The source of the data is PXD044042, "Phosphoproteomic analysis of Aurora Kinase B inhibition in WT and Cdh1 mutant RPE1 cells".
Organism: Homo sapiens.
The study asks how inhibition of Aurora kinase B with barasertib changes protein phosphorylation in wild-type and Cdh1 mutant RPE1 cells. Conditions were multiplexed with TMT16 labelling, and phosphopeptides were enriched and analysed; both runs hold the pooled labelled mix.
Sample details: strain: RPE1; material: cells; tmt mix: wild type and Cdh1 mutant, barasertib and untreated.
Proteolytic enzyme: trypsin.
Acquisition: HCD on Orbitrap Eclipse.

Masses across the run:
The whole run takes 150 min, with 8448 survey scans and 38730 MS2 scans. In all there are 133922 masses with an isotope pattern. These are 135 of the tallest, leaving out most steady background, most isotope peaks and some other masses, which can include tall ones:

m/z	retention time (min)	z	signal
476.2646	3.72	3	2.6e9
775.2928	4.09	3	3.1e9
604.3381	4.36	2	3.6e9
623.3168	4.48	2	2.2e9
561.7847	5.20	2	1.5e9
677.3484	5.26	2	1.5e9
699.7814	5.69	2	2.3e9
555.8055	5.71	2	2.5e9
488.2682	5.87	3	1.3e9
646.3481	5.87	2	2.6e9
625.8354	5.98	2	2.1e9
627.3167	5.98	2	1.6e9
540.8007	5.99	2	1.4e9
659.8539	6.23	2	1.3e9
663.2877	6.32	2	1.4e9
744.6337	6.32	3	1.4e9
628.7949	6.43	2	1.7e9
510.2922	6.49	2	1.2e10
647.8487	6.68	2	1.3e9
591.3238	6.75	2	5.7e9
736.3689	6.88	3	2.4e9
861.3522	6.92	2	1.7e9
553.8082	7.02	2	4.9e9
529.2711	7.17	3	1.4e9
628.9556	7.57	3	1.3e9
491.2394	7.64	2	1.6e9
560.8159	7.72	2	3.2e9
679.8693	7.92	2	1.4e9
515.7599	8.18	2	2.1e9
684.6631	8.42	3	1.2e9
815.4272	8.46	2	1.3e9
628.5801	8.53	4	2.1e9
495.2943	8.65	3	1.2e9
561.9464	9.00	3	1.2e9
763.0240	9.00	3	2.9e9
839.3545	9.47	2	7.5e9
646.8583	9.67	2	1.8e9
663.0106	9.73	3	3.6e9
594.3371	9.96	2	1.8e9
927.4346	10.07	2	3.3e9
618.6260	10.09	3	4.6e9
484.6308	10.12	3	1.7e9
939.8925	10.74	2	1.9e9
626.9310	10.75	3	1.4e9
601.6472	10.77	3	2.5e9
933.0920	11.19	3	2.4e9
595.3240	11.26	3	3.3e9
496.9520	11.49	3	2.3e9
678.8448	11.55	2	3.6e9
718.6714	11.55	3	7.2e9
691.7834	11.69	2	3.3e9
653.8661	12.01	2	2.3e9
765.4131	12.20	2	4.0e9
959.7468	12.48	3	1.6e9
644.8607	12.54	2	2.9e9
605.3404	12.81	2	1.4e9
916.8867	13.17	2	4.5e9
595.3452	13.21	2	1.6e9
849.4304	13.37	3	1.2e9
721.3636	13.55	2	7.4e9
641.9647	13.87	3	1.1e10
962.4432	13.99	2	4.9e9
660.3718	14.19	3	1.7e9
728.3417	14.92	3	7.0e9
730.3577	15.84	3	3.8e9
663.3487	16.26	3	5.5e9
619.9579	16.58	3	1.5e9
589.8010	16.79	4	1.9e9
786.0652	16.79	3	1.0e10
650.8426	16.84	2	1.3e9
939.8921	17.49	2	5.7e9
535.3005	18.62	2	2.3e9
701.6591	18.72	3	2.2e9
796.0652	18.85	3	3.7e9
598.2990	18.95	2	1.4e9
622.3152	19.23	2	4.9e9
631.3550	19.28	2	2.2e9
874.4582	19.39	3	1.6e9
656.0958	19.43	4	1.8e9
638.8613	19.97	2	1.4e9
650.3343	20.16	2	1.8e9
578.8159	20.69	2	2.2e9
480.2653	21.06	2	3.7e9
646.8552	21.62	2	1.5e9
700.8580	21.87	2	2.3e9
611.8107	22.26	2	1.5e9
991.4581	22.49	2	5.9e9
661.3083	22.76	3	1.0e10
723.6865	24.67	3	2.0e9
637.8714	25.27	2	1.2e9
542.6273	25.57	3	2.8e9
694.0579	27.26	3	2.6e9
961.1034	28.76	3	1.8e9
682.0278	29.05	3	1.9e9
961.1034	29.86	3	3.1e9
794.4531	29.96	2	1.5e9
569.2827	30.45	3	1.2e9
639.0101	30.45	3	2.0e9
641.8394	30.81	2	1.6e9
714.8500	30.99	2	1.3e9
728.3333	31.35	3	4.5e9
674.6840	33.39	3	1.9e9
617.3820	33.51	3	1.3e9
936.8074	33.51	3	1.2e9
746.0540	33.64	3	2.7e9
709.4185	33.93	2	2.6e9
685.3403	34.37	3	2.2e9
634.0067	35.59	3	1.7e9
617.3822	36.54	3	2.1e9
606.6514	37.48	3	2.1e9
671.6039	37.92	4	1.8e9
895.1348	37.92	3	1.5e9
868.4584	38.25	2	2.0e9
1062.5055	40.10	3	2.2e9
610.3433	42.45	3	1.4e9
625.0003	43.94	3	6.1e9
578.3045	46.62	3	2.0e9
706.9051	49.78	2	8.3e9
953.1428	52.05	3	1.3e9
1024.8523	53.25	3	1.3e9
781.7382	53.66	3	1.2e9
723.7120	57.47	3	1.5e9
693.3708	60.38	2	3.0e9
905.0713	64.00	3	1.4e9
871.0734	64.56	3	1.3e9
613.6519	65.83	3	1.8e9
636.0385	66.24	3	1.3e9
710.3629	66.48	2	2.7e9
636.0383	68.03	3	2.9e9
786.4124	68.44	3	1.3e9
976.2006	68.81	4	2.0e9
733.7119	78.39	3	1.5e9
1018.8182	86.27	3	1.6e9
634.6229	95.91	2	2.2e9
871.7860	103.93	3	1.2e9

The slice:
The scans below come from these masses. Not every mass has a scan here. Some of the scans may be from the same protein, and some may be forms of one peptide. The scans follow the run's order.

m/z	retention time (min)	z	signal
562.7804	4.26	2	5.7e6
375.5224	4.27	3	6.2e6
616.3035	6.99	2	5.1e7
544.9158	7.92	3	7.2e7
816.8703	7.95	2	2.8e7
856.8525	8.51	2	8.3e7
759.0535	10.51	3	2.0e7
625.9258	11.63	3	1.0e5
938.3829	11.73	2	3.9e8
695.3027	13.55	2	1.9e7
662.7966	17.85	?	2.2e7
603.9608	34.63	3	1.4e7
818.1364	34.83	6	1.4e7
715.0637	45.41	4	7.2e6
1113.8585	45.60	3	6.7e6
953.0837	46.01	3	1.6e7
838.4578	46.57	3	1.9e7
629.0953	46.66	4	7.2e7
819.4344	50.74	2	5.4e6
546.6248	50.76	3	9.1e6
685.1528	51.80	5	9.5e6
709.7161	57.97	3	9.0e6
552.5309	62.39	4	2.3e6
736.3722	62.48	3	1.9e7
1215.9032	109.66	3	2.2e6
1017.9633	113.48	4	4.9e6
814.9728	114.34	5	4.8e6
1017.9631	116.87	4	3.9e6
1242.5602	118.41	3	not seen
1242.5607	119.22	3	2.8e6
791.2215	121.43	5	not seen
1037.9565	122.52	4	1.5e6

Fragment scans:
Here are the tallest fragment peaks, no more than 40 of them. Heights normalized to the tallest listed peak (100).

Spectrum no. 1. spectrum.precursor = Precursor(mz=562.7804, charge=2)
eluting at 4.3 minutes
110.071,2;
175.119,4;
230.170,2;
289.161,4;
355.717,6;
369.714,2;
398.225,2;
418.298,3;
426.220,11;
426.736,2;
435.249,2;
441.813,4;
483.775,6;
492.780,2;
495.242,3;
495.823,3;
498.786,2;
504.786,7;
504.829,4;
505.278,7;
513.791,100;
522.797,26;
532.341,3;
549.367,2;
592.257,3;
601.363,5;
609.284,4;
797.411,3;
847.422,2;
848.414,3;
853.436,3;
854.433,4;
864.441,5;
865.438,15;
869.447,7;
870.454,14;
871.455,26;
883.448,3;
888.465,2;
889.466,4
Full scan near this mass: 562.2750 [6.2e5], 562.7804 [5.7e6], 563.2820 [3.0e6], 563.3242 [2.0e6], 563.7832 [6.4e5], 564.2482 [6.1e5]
Assignments: imm H 110.071, y1 175.119, y3 289.161, b4-H3PO4²⁺ 369.714, b5-H3PO4²⁺ 398.225, b1 418.298, y4 426.220, b6-H3PO4²⁺ 426.736, y5-H3PO4 495.242, p-H3PO4²⁺ 513.791, b2 532.341, b3-H3PO4 601.363, y6-H3PO4 609.284
Top hit: [TMTpro]-LNS[Phospho]HGGR - 99%

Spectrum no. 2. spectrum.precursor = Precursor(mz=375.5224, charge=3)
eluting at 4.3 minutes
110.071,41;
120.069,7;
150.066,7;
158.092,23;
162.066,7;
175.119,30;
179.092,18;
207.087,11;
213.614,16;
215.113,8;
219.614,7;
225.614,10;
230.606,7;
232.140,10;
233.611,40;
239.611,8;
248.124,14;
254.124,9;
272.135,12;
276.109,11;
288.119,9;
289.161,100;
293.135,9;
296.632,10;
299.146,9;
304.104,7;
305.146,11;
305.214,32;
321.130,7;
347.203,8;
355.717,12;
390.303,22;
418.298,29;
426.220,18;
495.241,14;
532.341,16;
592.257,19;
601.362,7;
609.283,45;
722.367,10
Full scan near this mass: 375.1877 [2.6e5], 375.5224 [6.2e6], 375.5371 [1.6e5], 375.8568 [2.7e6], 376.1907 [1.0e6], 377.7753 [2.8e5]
Same neutral mass as scan 1, in a different charge state and at about the same time. The peaks in common include scan 1's b1, b2, y1, y3 and y4.
Assignments: imm H 110.071, y1-NH3 158.092, y1 175.119, y4²⁺ 213.614, y2-NH3 215.113, y2 232.140, y5-H3PO4²⁺ 248.124, y3-NH3 272.135, y3 289.161, y6-H3PO4²⁺ 305.146, whole tag 305.214, a1 390.303, b1 418.298, y4 426.220, y5-H3PO4 495.241, b2 532.341, b3-H3PO4 601.362, y6-H3PO4 609.283
Top hit: [TMTpro]-LNS[Phospho]HGGR - 99%

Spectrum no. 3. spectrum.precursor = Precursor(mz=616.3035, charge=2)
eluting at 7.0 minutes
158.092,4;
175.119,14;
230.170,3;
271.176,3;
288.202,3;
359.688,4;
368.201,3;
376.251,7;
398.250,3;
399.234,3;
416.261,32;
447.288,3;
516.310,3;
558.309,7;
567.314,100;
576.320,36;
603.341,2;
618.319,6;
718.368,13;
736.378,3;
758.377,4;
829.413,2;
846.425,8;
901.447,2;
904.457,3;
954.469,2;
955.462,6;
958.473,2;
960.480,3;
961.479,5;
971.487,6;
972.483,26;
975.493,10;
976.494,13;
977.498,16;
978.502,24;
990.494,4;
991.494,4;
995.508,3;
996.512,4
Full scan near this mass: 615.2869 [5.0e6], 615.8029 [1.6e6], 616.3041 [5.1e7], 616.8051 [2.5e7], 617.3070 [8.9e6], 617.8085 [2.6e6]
Assignments: y1-NH3 158.092, y1 175.119, y2-NH3 271.176, y2 288.202, b1 376.251, y3-H2O 398.250, y3-NH3 399.234, y3 416.261, b2 447.288, b3-H3PO4 516.310, p-H3PO4²⁺ 567.314, b4-H3PO4 603.341, y5 618.319, b5-H3PO4 718.368, y7-H3PO4 758.377, b6-H3PO4 846.425
Top hit: [TMTpro]-AAS[Phospho]SDQLR - 98%

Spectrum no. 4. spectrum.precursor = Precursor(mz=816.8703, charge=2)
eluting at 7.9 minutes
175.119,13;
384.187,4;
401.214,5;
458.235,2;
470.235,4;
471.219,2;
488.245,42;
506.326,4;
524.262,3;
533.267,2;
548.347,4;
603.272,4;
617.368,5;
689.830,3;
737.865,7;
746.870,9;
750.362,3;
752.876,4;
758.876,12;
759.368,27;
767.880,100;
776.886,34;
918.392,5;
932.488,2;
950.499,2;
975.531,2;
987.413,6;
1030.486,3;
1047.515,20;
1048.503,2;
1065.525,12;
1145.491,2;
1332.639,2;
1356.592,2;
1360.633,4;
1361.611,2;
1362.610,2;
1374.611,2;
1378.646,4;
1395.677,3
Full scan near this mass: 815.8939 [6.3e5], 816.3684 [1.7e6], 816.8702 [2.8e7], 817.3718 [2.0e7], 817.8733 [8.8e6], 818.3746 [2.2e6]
Assignments: y1 175.119, y3-NH3 384.187, y3 401.214, y4-H2O 470.235, y4-NH3 471.219, y4 488.245, b6-H3PO4²⁺ 524.262, b2 548.347, y5 603.272, b3-H3PO4 617.368, p-H3PO4²⁺ 767.880, y7 918.392, b5-H3PO4 932.488, y8-H3PO4 987.413, b6-H3PO4 1047.515, b6 1145.491, b9-H3PO4 1360.633
Top hit: [TMTpro]-SRS[Phospho]WEDSPER - 98%

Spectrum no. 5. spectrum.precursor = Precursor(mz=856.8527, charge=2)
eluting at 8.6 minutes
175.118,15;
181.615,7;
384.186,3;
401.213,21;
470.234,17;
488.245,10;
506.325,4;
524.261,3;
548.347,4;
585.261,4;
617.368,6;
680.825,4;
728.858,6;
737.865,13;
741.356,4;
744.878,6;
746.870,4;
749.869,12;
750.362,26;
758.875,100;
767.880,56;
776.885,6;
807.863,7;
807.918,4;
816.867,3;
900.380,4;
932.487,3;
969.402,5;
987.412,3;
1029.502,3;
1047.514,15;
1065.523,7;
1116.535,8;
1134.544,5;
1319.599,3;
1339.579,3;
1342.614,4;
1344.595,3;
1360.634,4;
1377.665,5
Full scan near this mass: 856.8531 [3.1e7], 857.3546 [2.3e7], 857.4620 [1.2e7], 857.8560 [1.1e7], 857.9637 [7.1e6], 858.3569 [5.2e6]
Assignments: y1 175.118, y3-NH3 384.186, y3 401.213, y4-H3PO4 470.234, b6-H3PO4²⁺ 524.261, y5-H3PO4 585.261, b3-H3PO4 617.368, p-H3PO4²⁺ 807.863, y7-H3PO4 900.380, b5-H3PO4 932.487, y8-H3PO4 987.412, b6-H3PO4 1047.514
Top hit: [TMTpro]-S[Phospho]RSWEDS[Phospho]PER - 55%; else [TMTpro]-SRS[Phospho]WEDS[Phospho]PER - 45%

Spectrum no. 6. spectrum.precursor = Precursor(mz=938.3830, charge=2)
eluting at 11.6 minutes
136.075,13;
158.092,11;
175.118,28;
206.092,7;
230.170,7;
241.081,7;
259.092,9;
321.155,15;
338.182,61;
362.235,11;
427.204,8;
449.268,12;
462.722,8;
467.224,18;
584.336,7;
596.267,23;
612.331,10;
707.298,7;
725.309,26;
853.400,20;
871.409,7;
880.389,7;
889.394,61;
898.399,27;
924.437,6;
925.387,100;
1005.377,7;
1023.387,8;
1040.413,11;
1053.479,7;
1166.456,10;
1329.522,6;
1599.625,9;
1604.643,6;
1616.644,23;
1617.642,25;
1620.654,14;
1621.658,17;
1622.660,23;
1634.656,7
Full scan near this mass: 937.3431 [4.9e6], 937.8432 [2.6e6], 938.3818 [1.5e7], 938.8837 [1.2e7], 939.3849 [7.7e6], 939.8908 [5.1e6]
Assignments: imm Y 136.075, y1-NH3 158.092, y1 175.118, internal-EE-H2O 241.081, internal-EE 259.092, y2-NH3 321.155, y2 338.182, b1 362.235, b2 449.268, y3 467.224, a3 584.336, y4 596.267, b3 612.331, y5-H2O 707.298, y5 725.309, b6-H3PO4 853.400, p-H3PO4²⁺ 889.394, b7-H3PO4 924.437, y7 925.387, y8-NH3 1023.387, y8 1040.413, b8-H3PO4 1053.479, y10-H3PO4 1166.456, y11-H3PO4 1329.522
Top hit: [TMTpro]-GSYGS[Phospho]DAEEEEYR - 99%

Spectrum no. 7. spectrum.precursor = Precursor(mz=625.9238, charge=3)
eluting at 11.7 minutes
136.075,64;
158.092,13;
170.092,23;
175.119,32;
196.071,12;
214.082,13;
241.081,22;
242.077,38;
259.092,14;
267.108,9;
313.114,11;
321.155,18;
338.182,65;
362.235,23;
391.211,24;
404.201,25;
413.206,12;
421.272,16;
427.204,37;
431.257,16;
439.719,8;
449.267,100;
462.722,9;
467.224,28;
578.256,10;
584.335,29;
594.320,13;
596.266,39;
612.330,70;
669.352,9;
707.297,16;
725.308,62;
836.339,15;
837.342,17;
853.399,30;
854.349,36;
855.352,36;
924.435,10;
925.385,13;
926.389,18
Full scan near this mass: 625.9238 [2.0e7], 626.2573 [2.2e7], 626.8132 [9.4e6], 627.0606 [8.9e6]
The same neutral mass as scan 6, in a different charge state and at about the same time. Recurring here: that scan's b2, b3, y1, y2, y3, y4, y5 and y7.
Assignments: imm Y 136.075, y1-NH3 158.092, y1 175.119, internal-EE-H2O 241.081, internal-EE 259.092, y2-NH3 321.155, y2 338.182, b1 362.235, a2 421.272, b2-H2O 431.257, b2 449.267, y3 467.224, y4-H2O 578.256, a3 584.335, b3-H2O 594.320, y4 596.266, b3 612.330, b4 669.352, y5-H2O 707.297, y5 725.308, b6-H3PO4 853.399, y6 854.349, y6 iso1 855.352, b7-H3PO4 924.435, y7 925.385
Top hit: [TMTpro]-GSYGS[Phospho]DAEEEEYR - 99%

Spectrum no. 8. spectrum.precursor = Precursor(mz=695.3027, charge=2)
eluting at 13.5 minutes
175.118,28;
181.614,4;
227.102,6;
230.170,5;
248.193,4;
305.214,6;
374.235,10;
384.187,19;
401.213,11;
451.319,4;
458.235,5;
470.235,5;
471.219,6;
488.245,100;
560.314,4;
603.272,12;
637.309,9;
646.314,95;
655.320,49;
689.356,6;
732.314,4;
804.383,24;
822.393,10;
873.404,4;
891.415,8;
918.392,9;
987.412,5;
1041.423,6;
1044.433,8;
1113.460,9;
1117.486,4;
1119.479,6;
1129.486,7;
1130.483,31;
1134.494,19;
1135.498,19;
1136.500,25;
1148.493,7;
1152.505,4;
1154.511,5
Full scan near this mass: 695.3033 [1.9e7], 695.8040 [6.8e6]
Relative to scan 4, the neutral mass is about 243.14 Da lighter. The peaks in common include that scan's y1, y3, y4, y5 and y7.
Assignments: y1 175.118, internal-PE 227.102, whole tag 305.214, y3-NH3 384.187, y3 401.213, y4-H2O 470.235, y4-NH3 471.219, y4 488.245, b2-H3PO4 560.314, y5 603.272, p-H3PO4²⁺ 646.314, b3-H3PO4 689.356, y6 732.314, b4-H3PO4 804.383, b5-H3PO4 891.415, y7 918.392
Top hit: [TMTpro]-S[Phospho]WEDSPER - 99%

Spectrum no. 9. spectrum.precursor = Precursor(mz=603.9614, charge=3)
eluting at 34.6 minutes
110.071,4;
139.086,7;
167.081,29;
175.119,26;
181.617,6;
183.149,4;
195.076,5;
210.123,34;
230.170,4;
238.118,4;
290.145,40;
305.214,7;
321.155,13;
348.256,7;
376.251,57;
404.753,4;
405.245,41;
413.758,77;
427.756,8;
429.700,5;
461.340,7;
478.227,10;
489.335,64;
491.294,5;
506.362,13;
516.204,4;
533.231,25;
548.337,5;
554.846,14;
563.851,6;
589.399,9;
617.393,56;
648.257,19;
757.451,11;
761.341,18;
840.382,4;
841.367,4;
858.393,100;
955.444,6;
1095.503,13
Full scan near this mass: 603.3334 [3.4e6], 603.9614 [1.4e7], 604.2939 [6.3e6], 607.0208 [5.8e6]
Assignments: y1 175.119, y2 290.145, whole tag 305.214, a1 348.256, b1 376.251, y7²⁺ 429.700, a2 461.340, y8²⁺ 478.227, b2 489.335, y4-NH3 516.204, y4 533.231, a3 589.399, b3 617.393, y5 648.257, b5-H3PO4 757.451, y6 761.341, y7-H2O 840.382, y7-NH3 841.367, y7 858.393, y8 955.444, y10-H3PO4 1095.503
Top hit: [TMTpro]-ALQAS[Phospho]PPLDQDDR - 99%

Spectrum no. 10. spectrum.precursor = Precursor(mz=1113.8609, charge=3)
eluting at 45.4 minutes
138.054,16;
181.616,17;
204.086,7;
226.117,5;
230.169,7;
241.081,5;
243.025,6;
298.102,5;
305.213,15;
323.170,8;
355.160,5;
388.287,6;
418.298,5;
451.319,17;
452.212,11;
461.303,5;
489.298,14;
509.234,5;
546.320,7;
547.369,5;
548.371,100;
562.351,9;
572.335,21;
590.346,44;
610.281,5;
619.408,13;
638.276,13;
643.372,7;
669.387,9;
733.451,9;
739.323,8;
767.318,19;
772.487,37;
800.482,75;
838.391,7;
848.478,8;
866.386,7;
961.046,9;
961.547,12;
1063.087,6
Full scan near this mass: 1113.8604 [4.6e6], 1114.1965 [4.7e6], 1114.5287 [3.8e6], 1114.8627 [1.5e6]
Assignments: internal-PQ 226.117, whole tag 305.213, internal-PPQ 323.170, internal-PQE 355.160, y1 451.319, internal-PPQE 452.212, a2 461.303, b2 489.298, internal-PPQEG 509.234, y2 548.371, a3 562.351, b3-H2O 572.335, b3 590.346, y3 619.408, internal-PPQEGE 638.276, b4-H2O 669.387, y4 733.451, a5 772.487, b5 800.482, y5 848.478
Top hit: [TMTpro]-PSTPIPPQEGEEVGES[Phospho]SEEQDNAPK[TMTpro] - 45%; else [TMTpro]-PSTPIPPQEGEEVGESS[Phospho]EEQDNAPK[TMTpro] - 45%

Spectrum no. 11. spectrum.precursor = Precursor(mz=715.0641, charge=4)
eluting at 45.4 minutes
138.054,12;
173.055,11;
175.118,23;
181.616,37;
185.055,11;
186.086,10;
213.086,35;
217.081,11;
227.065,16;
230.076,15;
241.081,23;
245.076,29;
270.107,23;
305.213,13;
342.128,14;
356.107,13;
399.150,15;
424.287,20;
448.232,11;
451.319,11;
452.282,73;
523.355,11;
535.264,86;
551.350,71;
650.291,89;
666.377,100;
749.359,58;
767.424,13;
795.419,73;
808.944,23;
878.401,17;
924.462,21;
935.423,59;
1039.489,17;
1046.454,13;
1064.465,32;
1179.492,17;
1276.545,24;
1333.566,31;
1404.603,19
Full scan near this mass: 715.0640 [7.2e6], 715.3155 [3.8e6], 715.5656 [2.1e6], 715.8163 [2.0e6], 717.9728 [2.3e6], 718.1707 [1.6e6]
Assignments: internal-DG 173.055, y1 175.118, internal-GQ 186.086, internal-PD 213.086, internal-DE-CO 217.081, internal-DE-H2O 227.065, internal-DGG 230.076, internal-DE 245.076, internal-GPD 270.107, whole tag 305.213, internal-PDE 342.128, internal-GPDE 399.150, a1 424.287, y3 448.232, b1 452.282, a2 523.355, y4 535.264, b2 551.350, y5 650.291, b3 666.377, y6 749.359, a4 767.424, b4 795.419, y7 878.401, b5 924.462, y8 935.423, b6 1039.489, y9-H2O 1046.454, y9 1064.465, y10 1179.492, y11 1276.545, y12 1333.566, y13 1404.603
Top hit: [TMTpro]-FVDEEDGGDGQAGPDEGEVDSC[Carbamidomethyl]LR - 99%

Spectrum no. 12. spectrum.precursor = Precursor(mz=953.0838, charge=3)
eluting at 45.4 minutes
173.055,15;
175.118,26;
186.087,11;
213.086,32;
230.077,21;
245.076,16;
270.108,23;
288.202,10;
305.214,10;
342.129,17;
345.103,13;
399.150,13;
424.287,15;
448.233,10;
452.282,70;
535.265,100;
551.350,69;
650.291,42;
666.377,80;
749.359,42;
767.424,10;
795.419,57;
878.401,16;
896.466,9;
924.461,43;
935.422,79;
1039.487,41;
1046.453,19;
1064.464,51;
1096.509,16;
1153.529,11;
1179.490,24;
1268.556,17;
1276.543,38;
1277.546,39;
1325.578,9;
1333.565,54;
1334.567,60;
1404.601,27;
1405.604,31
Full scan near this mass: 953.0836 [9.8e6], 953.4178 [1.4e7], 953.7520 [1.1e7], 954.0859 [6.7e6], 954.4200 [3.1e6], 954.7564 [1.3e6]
Same neutral mass as scan 11, at another charge and at about the same time. Shared peaks include that scan's y6, y7, y8, y9, y10, y11, y12 and y13.
Assignments: internal-DG 173.055, y1 175.118, internal-GQ 186.087, internal-PD 213.086, internal-DGG 230.077, internal-DE 245.076, internal-GPD 270.108, y2 288.202, whole tag 305.214, internal-PDE 342.129, internal-DGGD 345.103, internal-GPDE 399.150, a1 424.287, y3 448.233, b1 452.282, y4 535.265, b2 551.350, y5 650.291, b3 666.377, y6 749.359, a4 767.424, b4 795.419, y7 878.401, a5 896.466, b5 924.461, y8 935.422, b6 1039.487, y9-H2O 1046.453, y9 1064.464, b7 1096.509, b8 1153.529, y10 1179.490, b9 1268.556, y11 1276.543, y11 iso1 1277.546, b10 1325.578, y12 1333.565, y12 iso1 1334.567, y13 1404.601, y13 iso1 1405.604
Top hit: [TMTpro]-FVDEEDGGDGQAGPDEGEVDSC[Carbamidomethyl]LR - 99%

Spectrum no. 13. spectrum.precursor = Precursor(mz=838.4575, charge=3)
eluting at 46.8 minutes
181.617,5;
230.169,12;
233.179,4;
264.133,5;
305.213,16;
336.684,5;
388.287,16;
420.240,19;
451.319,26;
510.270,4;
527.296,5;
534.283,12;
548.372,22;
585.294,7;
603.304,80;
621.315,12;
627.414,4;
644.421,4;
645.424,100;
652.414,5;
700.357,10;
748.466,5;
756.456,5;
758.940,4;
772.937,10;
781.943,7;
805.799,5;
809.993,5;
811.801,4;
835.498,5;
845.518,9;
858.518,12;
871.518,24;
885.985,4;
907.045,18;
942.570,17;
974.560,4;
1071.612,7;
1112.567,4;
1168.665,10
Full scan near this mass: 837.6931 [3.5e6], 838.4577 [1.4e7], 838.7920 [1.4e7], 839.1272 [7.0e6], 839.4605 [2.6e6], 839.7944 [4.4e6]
Assignments: whole tag 305.213, b1 420.240, y1 451.319, internal-PPPAF 510.270, b2 534.283, y2 548.372, b3-H3PO4 603.304, y3-H2O 627.414, y3 645.424, y6²⁺ 652.414, b4-H3PO4 700.357, internal-PAFK[TMTpro] 748.466, y4-H2O 756.456, b9-H3PO4²⁺ 772.937, p-H3PO4³⁺ 805.799, y9²⁺ 809.993, internal-PPAFK[TMTpro] 845.518, y10²⁺ 858.518, y5 871.518, b11-H3PO4²⁺ 885.985, y11²⁺ 907.045, internal-PPPAFK[TMTpro] 942.570, internal-PAFK[TMTpro]PE 974.560, b8-H3PO4 1112.567
Top hit: [TMTpro]-DNS[Phospho]PPPAFK[TMTpro]PEPPK[TMTpro] - 99%

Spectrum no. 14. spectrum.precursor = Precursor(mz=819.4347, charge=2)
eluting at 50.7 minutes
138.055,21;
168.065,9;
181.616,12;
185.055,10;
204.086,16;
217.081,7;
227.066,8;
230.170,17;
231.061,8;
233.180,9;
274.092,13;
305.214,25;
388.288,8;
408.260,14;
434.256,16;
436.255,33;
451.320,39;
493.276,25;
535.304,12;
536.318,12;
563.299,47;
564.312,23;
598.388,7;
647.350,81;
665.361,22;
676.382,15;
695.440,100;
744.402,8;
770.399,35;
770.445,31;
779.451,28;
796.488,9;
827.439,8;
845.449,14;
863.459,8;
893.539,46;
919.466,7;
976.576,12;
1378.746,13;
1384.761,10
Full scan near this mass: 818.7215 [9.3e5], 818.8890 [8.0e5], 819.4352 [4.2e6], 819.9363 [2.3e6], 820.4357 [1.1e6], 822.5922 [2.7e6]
Assignments: whole tag 305.214, a1 408.260, b1 436.255, y1 451.320, b2 493.276, a3 536.318, b3 564.312, y2 598.388, b4-H3PO4 647.350, y3 695.440, b5-H3PO4 744.402, p-H3PO4²⁺ 770.445, y4 796.488, b6-H3PO4 845.449, y5 893.539, y6-H3PO4 976.576
Top hit: [TMTpro]-MGAT[Phospho]PTPFK[TMTpro] - 98%

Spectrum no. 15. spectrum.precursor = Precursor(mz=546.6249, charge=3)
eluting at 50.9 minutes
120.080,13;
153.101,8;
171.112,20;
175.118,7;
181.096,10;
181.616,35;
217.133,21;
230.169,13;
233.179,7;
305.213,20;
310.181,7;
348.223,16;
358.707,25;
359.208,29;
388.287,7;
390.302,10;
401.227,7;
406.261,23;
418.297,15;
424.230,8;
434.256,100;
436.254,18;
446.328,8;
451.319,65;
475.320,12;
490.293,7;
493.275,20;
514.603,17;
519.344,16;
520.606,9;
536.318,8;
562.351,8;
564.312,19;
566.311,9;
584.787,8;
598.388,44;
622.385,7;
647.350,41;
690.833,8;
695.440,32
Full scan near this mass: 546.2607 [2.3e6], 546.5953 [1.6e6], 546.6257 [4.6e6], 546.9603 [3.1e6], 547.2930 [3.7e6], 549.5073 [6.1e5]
Same neutral mass as scan 14, in a different charge state and at about the same time. Shared peaks include scan 14's b1, b2, b3, y1, y2 and y3.
Assignments: imm F 120.080, whole tag 305.213, y3²⁺ 348.223, b1 436.254, y1 451.319, b2 493.275, a3 536.318, b3 564.312, y2 598.388, b4-H3PO4 647.350, y3 695.440
Top hit: [TMTpro]-MGAT[Phospho]PTPFK[TMTpro] - 90%; else [TMTpro]-MGATPT[Phospho]PFK[TMTpro] - 5%

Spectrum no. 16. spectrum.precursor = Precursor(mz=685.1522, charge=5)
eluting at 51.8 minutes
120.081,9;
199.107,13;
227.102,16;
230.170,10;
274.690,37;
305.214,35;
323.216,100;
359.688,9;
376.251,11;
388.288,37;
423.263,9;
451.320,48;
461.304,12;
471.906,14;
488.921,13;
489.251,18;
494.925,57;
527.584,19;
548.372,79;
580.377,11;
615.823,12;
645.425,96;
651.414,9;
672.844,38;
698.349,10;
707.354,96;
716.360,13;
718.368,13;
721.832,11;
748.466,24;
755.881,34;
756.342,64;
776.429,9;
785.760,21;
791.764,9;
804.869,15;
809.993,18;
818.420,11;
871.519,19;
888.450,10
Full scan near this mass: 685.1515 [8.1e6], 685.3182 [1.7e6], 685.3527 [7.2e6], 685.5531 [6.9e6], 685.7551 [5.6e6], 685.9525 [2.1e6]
Relative to scan 13, this peptide measures about 908.37 Da heavier. Recurring here: that scan's y1, y2, y3, y5 and y9²⁺.
Assignments: imm F 120.081, internal-PE-CO 199.107, internal-PE 227.102, y2²⁺ 274.690, whole tag 305.214, y3²⁺ 323.216, b1 376.251, y1 451.320, y2 548.372, internal-FK[TMTpro] 580.377, b9-H3PO4²⁺ 615.823, y3 645.425, internal-AFK[TMTpro] 651.414, b10-H3PO4²⁺ 672.844, b5-H3PO4 718.368, b10²⁺ 721.832, internal-PAFK[TMTpro] 748.466, b11-H3PO4²⁺ 756.342, b12-H3PO4²⁺ 804.869, y9²⁺ 809.993, y5 871.519
Top hit: [TMTpro]-AAS[Phospho]SDQLRDNS[Phospho]PPPAFK[TMTpro]PEPPK[TMTpro] - 60%; else [TMTpro]-AASS[Phospho]DQLRDNS[Phospho]PPPAFK[TMTpro]PEPPK[TMTpro] - 40%

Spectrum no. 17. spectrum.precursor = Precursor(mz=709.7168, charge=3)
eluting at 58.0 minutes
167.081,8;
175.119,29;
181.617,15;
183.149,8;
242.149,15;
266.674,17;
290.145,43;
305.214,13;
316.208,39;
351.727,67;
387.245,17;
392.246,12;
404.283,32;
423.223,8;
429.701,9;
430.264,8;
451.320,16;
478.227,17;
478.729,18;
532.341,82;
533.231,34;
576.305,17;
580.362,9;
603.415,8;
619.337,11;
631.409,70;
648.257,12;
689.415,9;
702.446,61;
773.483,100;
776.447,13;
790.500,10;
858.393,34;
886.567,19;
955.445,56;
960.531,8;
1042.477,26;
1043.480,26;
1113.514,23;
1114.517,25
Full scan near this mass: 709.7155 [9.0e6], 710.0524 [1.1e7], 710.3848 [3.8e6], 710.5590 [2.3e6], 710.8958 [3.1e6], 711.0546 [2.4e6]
Relative to scan 9, this peptide measures about 317.27 Da heavier. Recurring here: that scan's y1, y2, y4, y5, y7, y7²⁺, y8 and y8²⁺.
Assignments: y1 175.119, internal-LQ 242.149, y2 290.145, whole tag 305.214, b1 404.283, internal-PPLD 423.223, y7²⁺ 429.701, y8²⁺ 478.227, y8²⁺ iso1 478.729, b2 532.341, y4 533.231, a3 603.415, b3 631.409, y5 648.257, b4 702.446, b5 773.483, y7 858.393, b6 886.567, y8 955.445, y9 1042.477, y9 iso1 1043.480, y10 1113.514, y10 iso1 1114.517
Top hit: [TMTpro]-VQVAALQASPPLDQDDR - 99%

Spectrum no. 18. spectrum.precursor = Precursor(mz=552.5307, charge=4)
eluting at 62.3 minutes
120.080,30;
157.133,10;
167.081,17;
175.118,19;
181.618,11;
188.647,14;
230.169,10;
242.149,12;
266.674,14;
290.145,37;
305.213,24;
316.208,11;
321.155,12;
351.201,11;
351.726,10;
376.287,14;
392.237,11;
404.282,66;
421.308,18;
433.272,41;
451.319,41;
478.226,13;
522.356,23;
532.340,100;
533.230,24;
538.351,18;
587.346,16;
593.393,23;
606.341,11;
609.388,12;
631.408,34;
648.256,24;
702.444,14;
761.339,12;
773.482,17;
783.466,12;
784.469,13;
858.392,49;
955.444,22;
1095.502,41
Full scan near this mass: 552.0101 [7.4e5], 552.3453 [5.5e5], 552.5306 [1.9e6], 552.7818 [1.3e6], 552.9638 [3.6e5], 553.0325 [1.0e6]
Relative to scan 17, the neutral mass is about 79.97 Da heavier. Recurring here: scan 17's b5, y1, y2, y4, y5, y7, y8 and y8²⁺.
Assignments: y1 175.118, internal-LQ 242.149, y2 290.145, whole tag 305.213, a1 376.287, b1 404.282, y8²⁺ 478.226, b2 532.340, y4 533.230, b3 631.408, y5 648.256, b4 702.444, y6 761.339, b5 773.482, y7 858.392, y8 955.444, y10-H3PO4 1095.502
Top hit: [TMTpro]-VQVAALQAS[Phospho]PPLDQDDR - 99%

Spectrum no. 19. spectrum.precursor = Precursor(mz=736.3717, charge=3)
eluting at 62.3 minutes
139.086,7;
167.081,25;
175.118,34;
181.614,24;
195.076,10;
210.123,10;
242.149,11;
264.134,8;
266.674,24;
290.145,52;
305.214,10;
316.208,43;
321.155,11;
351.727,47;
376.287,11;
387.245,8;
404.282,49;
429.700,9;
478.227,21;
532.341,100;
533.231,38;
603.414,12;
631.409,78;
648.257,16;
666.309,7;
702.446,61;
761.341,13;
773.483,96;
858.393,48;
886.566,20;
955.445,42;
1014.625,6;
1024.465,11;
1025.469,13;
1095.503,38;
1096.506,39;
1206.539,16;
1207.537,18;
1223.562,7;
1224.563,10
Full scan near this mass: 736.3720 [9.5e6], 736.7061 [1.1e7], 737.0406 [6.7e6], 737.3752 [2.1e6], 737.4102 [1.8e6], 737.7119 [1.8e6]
Same neutral mass as scan 18, at another charge and at about the same time. Recurring here: that scan's y1, y2, y4, y5, y6, y7, y8 and y8²⁺.
Assignments: y1 175.118, internal-LQ 242.149, y2 290.145, whole tag 305.214, a1 376.287, b1 404.282, y7²⁺ 429.700, y8²⁺ 478.227, b2 532.341, y4 533.231, a3 603.414, b3 631.409, y5 648.257, internal-PPLDQD 666.309, b4 702.446, y6 761.341, b5 773.483, y7 858.393, b6 886.566, y8 955.445, b7 1014.625, y9-H3PO4 1024.465, y9-H3PO4 iso1 1025.469, y10-H3PO4 1095.503, y10-H3PO4 iso1 1096.506, y11-H3PO4 1223.562, y11-H3PO4 iso1 1224.563
Top hit: [TMTpro]-VQVAALQAS[Phospho]PPLDQDDR - 99%

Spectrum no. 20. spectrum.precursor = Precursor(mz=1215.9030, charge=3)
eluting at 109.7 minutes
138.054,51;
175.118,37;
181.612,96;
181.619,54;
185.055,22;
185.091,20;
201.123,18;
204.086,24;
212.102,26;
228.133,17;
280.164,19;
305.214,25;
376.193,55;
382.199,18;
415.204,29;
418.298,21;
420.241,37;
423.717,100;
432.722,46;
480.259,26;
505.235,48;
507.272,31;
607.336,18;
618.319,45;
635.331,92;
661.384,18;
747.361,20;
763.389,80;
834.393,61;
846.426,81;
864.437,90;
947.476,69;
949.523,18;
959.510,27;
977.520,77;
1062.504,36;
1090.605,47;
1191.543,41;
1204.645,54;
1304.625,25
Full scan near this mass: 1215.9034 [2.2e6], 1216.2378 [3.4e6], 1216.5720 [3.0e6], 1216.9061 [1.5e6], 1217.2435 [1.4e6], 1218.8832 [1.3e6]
Assignments: y1 175.118, internal-IS 201.123, internal-IN 228.133, whole tag 305.214, y3 376.193, b1 420.241, y4 505.235, b2 507.272, a3 607.336, y5 618.319, b3 635.331, y6 747.361, b4 763.389, y7 834.393, b5-H2O 846.426, b5 864.437, y8 947.476, a6 949.523, b6-H2O 959.510, b6 977.520, y9 1062.504, b7 1090.605, y10 1191.543, b8 1204.645, y11 1304.625
Top hit: [TMTpro]-DSQQTLINIPS[Phospho]LNDSDSEIEDISEIESNR - 35%; else [TMTpro]-DSQQTLINIPSLNDSDS[Phospho]EIEDISEIESNR - 30%; else [TMTpro]-DSQQTLINIPSLNDS[Phospho]DSEIEDISEIESNR - 30%

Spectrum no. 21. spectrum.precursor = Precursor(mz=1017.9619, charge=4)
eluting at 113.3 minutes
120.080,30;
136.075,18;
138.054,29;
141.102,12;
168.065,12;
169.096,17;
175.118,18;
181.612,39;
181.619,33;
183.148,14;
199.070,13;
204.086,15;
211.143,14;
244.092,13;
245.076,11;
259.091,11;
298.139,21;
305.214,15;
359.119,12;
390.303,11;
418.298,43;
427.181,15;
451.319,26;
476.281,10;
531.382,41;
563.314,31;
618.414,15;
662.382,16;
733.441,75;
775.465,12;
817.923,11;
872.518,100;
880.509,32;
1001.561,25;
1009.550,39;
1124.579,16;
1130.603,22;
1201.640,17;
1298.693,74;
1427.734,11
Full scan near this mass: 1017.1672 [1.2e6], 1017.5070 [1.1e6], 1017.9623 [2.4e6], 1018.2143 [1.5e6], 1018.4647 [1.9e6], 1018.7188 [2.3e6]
Assignments: imm F 120.080, imm Y 136.075, internal-PA-CO 141.102, internal-PA 169.096, y1 175.118, internal-PL-CO 183.148, internal-PL 211.143, internal-NE 244.092, internal-ED 245.076, internal-EE 259.091, internal-EPA 298.139, whole tag 305.214, internal-DNE 359.119, a1 390.303, b1 418.298, internal-EPAE 427.181, y4 476.281, b2 531.382, y5 563.314, b3 618.414, y6 662.382, b4 733.441, y7 775.465, y8 872.518, b5 880.509, y9 1001.561, b6 1009.550, b7 1124.579, y10 1130.603, y11 1201.640, y12 1298.693, y13 1427.734
Top hit: [TMTpro]-LISDFEDT[Phospho]DGEGGAYTDNELDEPAEEPLVSSITR - 50%; else [TMTpro]-LISDFEDTDGEGGAYT[Phospho]DNELDEPAEEPLVSSITR - 35%; else [TMTpro]-LISDFEDTDGEGGAY[Phospho]TDNELDEPAEEPLVSSITR - 10%

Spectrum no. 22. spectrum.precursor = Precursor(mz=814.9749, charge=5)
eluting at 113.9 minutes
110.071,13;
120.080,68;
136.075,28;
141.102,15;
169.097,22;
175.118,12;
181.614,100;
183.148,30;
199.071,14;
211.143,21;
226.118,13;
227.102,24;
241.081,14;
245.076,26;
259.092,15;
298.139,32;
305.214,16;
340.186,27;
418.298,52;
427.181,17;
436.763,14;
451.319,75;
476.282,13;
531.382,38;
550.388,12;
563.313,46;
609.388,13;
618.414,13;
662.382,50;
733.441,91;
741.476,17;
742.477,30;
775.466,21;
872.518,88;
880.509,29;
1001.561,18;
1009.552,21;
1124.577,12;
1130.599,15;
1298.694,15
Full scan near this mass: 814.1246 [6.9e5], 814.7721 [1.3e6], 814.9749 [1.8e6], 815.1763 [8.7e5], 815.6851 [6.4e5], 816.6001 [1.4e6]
Assignments: imm F 120.080, imm Y 136.075, internal-PA-CO 141.102, internal-PA 169.097, y1 175.118, internal-PL-CO 183.148, internal-PL 211.143, internal-EP 227.102, internal-EE-H2O 241.081, internal-ED 245.076, internal-EE 259.092, internal-EPA 298.139, whole tag 305.214, internal-EPL 340.186, b1 418.298, internal-EPAE 427.181, y8²⁺ 436.763, y4 476.282, b2 531.382, y5 563.313, b3 618.414, y6 662.382, b4 733.441, y7 775.466, y8 872.518, b5 880.509, y9 1001.561, b6 1009.552, b7 1124.577, y10 1130.599, y12 1298.694
Top hit: [TMTpro]-LISDFEDT[Phospho]DGEGGAYTDNELDEPAEEPLVSSITR selected as M+2 - 50%; else [TMTpro]-LISDFEDTDGEGGAYT[Phospho]DNELDEPAEEPLVSSITR selected as M+2 - 30%; else [TMTpro]-LISDFEDTDGEGGAY[Phospho]TDNELDEPAEEPLVSSITR selected as M+2 - 10%

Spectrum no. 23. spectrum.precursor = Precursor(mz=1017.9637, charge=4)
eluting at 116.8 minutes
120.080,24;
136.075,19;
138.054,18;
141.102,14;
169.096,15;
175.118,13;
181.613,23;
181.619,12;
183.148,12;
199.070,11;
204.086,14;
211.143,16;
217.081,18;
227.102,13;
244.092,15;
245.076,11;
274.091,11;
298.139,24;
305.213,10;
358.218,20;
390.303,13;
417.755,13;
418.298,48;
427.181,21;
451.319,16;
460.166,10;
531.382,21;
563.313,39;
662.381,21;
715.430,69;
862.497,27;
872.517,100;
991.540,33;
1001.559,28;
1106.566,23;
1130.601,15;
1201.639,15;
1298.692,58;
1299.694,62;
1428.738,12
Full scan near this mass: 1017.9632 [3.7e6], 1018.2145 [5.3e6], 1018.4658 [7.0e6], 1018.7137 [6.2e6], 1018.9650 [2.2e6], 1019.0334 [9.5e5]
Assignments: imm F 120.080, imm Y 136.075, internal-PA-CO 141.102, internal-PA 169.096, y1 175.118, internal-PL-CO 183.148, internal-DT-H2O 199.070, internal-PL 211.143, internal-DT 217.081, internal-EP 227.102, internal-NE 244.092, internal-ED 245.076, internal-EPA 298.139, whole tag 305.213, a1 390.303, b1 418.298, internal-EPAE 427.181, internal-TDNE 460.166, b2 531.382, y5 563.313, y6 662.381, b4-H3PO4 715.430, b5-H3PO4 862.497, y8 872.517, b6-H3PO4 991.540, y9 1001.559, b7-H3PO4 1106.566, y10 1130.601, y11 1201.639, y12 1298.692, y12 iso1 1299.694
Top hit: [TMTpro]-LIS[Phospho]DFEDTDGEGGAYTDNELDEPAEEPLVSSITR - 90%

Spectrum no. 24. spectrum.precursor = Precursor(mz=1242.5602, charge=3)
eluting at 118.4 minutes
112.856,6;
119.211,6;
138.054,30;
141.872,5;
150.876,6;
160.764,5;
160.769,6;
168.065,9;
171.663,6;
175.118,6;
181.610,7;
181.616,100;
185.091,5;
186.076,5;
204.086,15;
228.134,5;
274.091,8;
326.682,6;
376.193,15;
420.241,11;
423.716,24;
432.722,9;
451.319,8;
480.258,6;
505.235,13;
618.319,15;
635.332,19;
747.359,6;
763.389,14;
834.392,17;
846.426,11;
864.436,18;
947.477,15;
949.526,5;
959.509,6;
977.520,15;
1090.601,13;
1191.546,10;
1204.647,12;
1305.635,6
Assignments: y1 175.118, internal-IN 228.134, y3 376.193, b1 420.241, y4 505.235, y5 618.319, b3 635.332, y6 747.359, b4 763.389, y7 834.392, b5-H2O 846.426, b5 864.436, y8 947.477, a6 949.526, b6-H2O 959.509, b6 977.520, b7 1090.601, y10 1191.546, b8 1204.647
Top hit: [TMTpro]-DSQQTLINIPS[Phospho]LNDSDS[Phospho]EIEDISEIESNR - 35%; else [TMTpro]-DSQQTLINIPS[Phospho]LNDS[Phospho]DSEIEDISEIESNR - 35%; else [TMTpro]-DSQQTLINIPSLNDS[Phospho]DS[Phospho]EIEDISEIESNR - 30%

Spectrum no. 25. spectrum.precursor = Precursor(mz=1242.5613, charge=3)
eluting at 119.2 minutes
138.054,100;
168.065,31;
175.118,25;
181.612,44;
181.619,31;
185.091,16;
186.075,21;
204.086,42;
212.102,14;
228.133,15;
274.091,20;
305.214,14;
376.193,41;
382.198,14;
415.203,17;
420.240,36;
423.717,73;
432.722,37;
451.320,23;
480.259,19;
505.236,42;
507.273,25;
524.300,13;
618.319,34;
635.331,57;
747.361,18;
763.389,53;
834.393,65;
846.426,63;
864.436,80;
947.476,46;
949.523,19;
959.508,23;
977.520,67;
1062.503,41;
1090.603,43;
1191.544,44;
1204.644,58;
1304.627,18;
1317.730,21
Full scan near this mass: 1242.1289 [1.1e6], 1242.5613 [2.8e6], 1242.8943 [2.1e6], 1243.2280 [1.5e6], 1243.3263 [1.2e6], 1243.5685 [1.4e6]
Assignments: y1 175.118, internal-IN 228.133, whole tag 305.214, y3 376.193, b1 420.240, y4 505.236, b2 507.273, y5 618.319, b3 635.331, y6 747.361, b4 763.389, y7 834.393, b5-H2O 846.426, b5 864.436, y8 947.476, a6 949.523, b6-H2O 959.508, b6 977.520, y9 1062.503, b7 1090.603, y10 1191.544, b8 1204.644, y11 1304.627, b9 1317.730
Top hit: [TMTpro]-DSQQTLINIPS[Phospho]LNDS[Phospho]DSEIEDISEIESNR - 35%; else [TMTpro]-DSQQTLINIPSLNDS[Phospho]DS[Phospho]EIEDISEIESNR - 30%; else [TMTpro]-DSQQTLINIPS[Phospho]LNDSDS[Phospho]EIEDISEIESNR - 30%

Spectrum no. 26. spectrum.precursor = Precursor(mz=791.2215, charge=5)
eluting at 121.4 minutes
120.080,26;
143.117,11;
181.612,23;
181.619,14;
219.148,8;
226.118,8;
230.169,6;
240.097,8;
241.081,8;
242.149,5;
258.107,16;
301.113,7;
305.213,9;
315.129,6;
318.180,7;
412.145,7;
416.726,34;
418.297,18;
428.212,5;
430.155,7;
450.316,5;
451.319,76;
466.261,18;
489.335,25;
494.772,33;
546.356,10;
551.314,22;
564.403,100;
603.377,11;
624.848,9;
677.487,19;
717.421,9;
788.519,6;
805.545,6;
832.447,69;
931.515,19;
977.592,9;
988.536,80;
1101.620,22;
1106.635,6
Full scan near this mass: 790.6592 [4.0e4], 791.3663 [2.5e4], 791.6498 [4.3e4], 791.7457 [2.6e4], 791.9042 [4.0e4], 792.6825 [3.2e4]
Assignments: imm F 120.080, internal-QE-H2O 240.097, internal-IQ 242.149, internal-QE 258.107, internal-GDQ 301.113, whole tag 305.213, internal-QEG 315.129, internal-GIF 318.180, b1 418.297, internal-GIQE 428.212, internal-QEGD 430.155, y1 451.319, b2 489.335, b3 546.356, y2 564.403, b4 603.377, y3 677.487, b5 717.421, y4-NH3 788.519, y4 805.545, b6 832.447, b7 931.515, y6 977.592, b8 988.536, b9 1101.620, y7 1106.635
Top hit: [TMTpro]-LAGGNDVGIFVAGIQEGTSAEQEGLQEGDQILK[TMTpro] - 90%

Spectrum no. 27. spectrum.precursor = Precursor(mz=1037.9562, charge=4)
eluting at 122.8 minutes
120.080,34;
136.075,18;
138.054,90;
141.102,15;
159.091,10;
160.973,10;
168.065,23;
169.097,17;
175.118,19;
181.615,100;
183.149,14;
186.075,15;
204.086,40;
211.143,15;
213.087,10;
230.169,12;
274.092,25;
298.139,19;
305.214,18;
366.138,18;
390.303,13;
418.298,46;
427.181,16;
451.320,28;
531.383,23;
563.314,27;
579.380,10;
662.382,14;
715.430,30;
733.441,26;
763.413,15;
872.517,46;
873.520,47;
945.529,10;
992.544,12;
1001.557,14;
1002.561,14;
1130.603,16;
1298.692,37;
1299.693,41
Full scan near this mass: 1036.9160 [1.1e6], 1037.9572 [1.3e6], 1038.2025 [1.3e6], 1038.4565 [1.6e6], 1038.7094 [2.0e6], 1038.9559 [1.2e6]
Assignments: imm F 120.080, imm Y 136.075, y1 175.118, internal-EPA 298.139, whole tag 305.214, a1 390.303, b1 418.298, internal-EPAE 427.181, b2 531.383, y5 563.314, y6 662.382, b4-H2O 715.430, b4 733.441, y8 872.517, y8 iso1 873.520, y9 1001.557, y9 iso1 1002.561, y10 1130.603, y12 1298.692, y12 iso1 1299.693
Top hit: [TMTpro]-LISDFEDT[Phospho]DGEGGAYT[Phospho]DNELDEPAEEPLVSSITR - 25%; else [TMTpro]-LIS[Phospho]DFEDT[Phospho]DGEGGAYTDNELDEPAEEPLVSSITR - 15%; else [TMTpro]-LISDFEDT[Phospho]DGEGGAY[Phospho]TDNELDEPAEEPLVSSITR - 15%; else [TMTpro]-LIS[Phospho]DFEDTDGEGGAYT[Phospho]DNELDEPAEEPLVSSITR - 15%

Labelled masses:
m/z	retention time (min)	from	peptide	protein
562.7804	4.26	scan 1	[TMTpro]-LNS[Phospho]HGGR	TJP2
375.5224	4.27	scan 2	[TMTpro]-LNS[Phospho]HGGR	TJP2
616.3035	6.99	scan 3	[TMTpro]-AAS[Phospho]SDQLR	TJP2
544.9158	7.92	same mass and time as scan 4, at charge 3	[TMTpro]-SRS[Phospho]WEDSPER	TJP2
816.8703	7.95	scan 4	[TMTpro]-SRS[Phospho]WEDSPER	TJP2
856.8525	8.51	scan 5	[TMTpro]-S[Phospho]RSWEDS[Phospho]PER (site uncertain)	TJP2
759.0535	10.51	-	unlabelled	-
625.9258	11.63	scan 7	[TMTpro]-GSYGS[Phospho]DAEEEEYR	TJP2
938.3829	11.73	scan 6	[TMTpro]-GSYGS[Phospho]DAEEEEYR	TJP2
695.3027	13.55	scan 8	[TMTpro]-S[Phospho]WEDSPER	TJP2
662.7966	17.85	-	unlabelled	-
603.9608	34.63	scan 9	[TMTpro]-ALQAS[Phospho]PPLDQDDR	TJP2
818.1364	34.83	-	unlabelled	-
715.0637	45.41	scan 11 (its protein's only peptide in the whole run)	[TMTpro]-FVDEEDGGDGQAGPDEGEVDSC[Carbamidomethyl]LR	ARPC5 (rests on one peptide)
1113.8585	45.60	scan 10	[TMTpro]-PSTPIPPQEGEEVGES[Phospho]SEEQDNAPK[TMTpro] (site uncertain)	TJP2
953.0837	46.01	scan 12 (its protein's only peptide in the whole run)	[TMTpro]-FVDEEDGGDGQAGPDEGEVDSC[Carbamidomethyl]LR	ARPC5 (rests on one peptide)
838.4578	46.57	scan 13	[TMTpro]-DNS[Phospho]PPPAFK[TMTpro]PEPPK[TMTpro]	TJP2
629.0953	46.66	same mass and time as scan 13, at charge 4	[TMTpro]-DNS[Phospho]PPPAFK[TMTpro]PEPPK[TMTpro]	TJP2
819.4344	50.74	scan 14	[TMTpro]-MGAT[Phospho]PTPFK[TMTpro]	TJP2
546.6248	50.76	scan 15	[TMTpro]-MGAT[Phospho]PTPFK[TMTpro] (site uncertain)	TJP2
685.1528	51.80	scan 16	[TMTpro]-AAS[Phospho]SDQLRDNS[Phospho]PPPAFK[TMTpro]PEPPK[TMTpro] (site uncertain)	TJP2
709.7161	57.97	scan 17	[TMTpro]-VQVAALQASPPLDQDDR	TJP2
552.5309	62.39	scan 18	[TMTpro]-VQVAALQAS[Phospho]PPLDQDDR	TJP2
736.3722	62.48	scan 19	[TMTpro]-VQVAALQAS[Phospho]PPLDQDDR	TJP2
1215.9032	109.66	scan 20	[TMTpro]-DSQQTLINIPS[Phospho]LNDSDSEIEDISEIESNR (site uncertain)	TJP2
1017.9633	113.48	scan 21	[TMTpro]-LISDFEDT[Phospho]DGEGGAYTDNELDEPAEEPLVSSITR (site uncertain)	TJP2
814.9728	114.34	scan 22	[TMTpro]-LISDFEDT[Phospho]DGEGGAYTDNELDEPAEEPLVSSITR selected as M+2 (site uncertain)	TJP2
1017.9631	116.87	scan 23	[TMTpro]-LIS[Phospho]DFEDTDGEGGAYTDNELDEPAEEPLVSSITR	TJP2
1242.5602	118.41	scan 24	[TMTpro]-DSQQTLINIPS[Phospho]LNDSDS[Phospho]EIEDISEIESNR (site uncertain)	TJP2
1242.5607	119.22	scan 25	[TMTpro]-DSQQTLINIPS[Phospho]LNDS[Phospho]DSEIEDISEIESNR (site uncertain)	TJP2
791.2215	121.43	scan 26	[TMTpro]-LAGGNDVGIFVAGIQEGTSAEQEGLQEGDQILK[TMTpro]	TJP2
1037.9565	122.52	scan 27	[TMTpro]-LISDFEDT[Phospho]DGEGGAYT[Phospho]DNELDEPAEEPLVSSITR (only a guess)	TJP2, if the peptide is right

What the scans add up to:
- Scans 1, 2, 3, 4, 5, 6, 7, 8, 9, 10, 13, 14, 15, 16, 17, 18, 19, 20, 21, 22, 23, 24, 25 and 26: 14 peptides of Tight junction protein 2 (TJP2, Q9UDY2). These scans cover residues 122-138, 161-177, 384-412, 452-460, 525-557, 918-951, 976-997, 1052-1076 and 1155-1167 of its 1190 residues. Scan 27 may belong here too.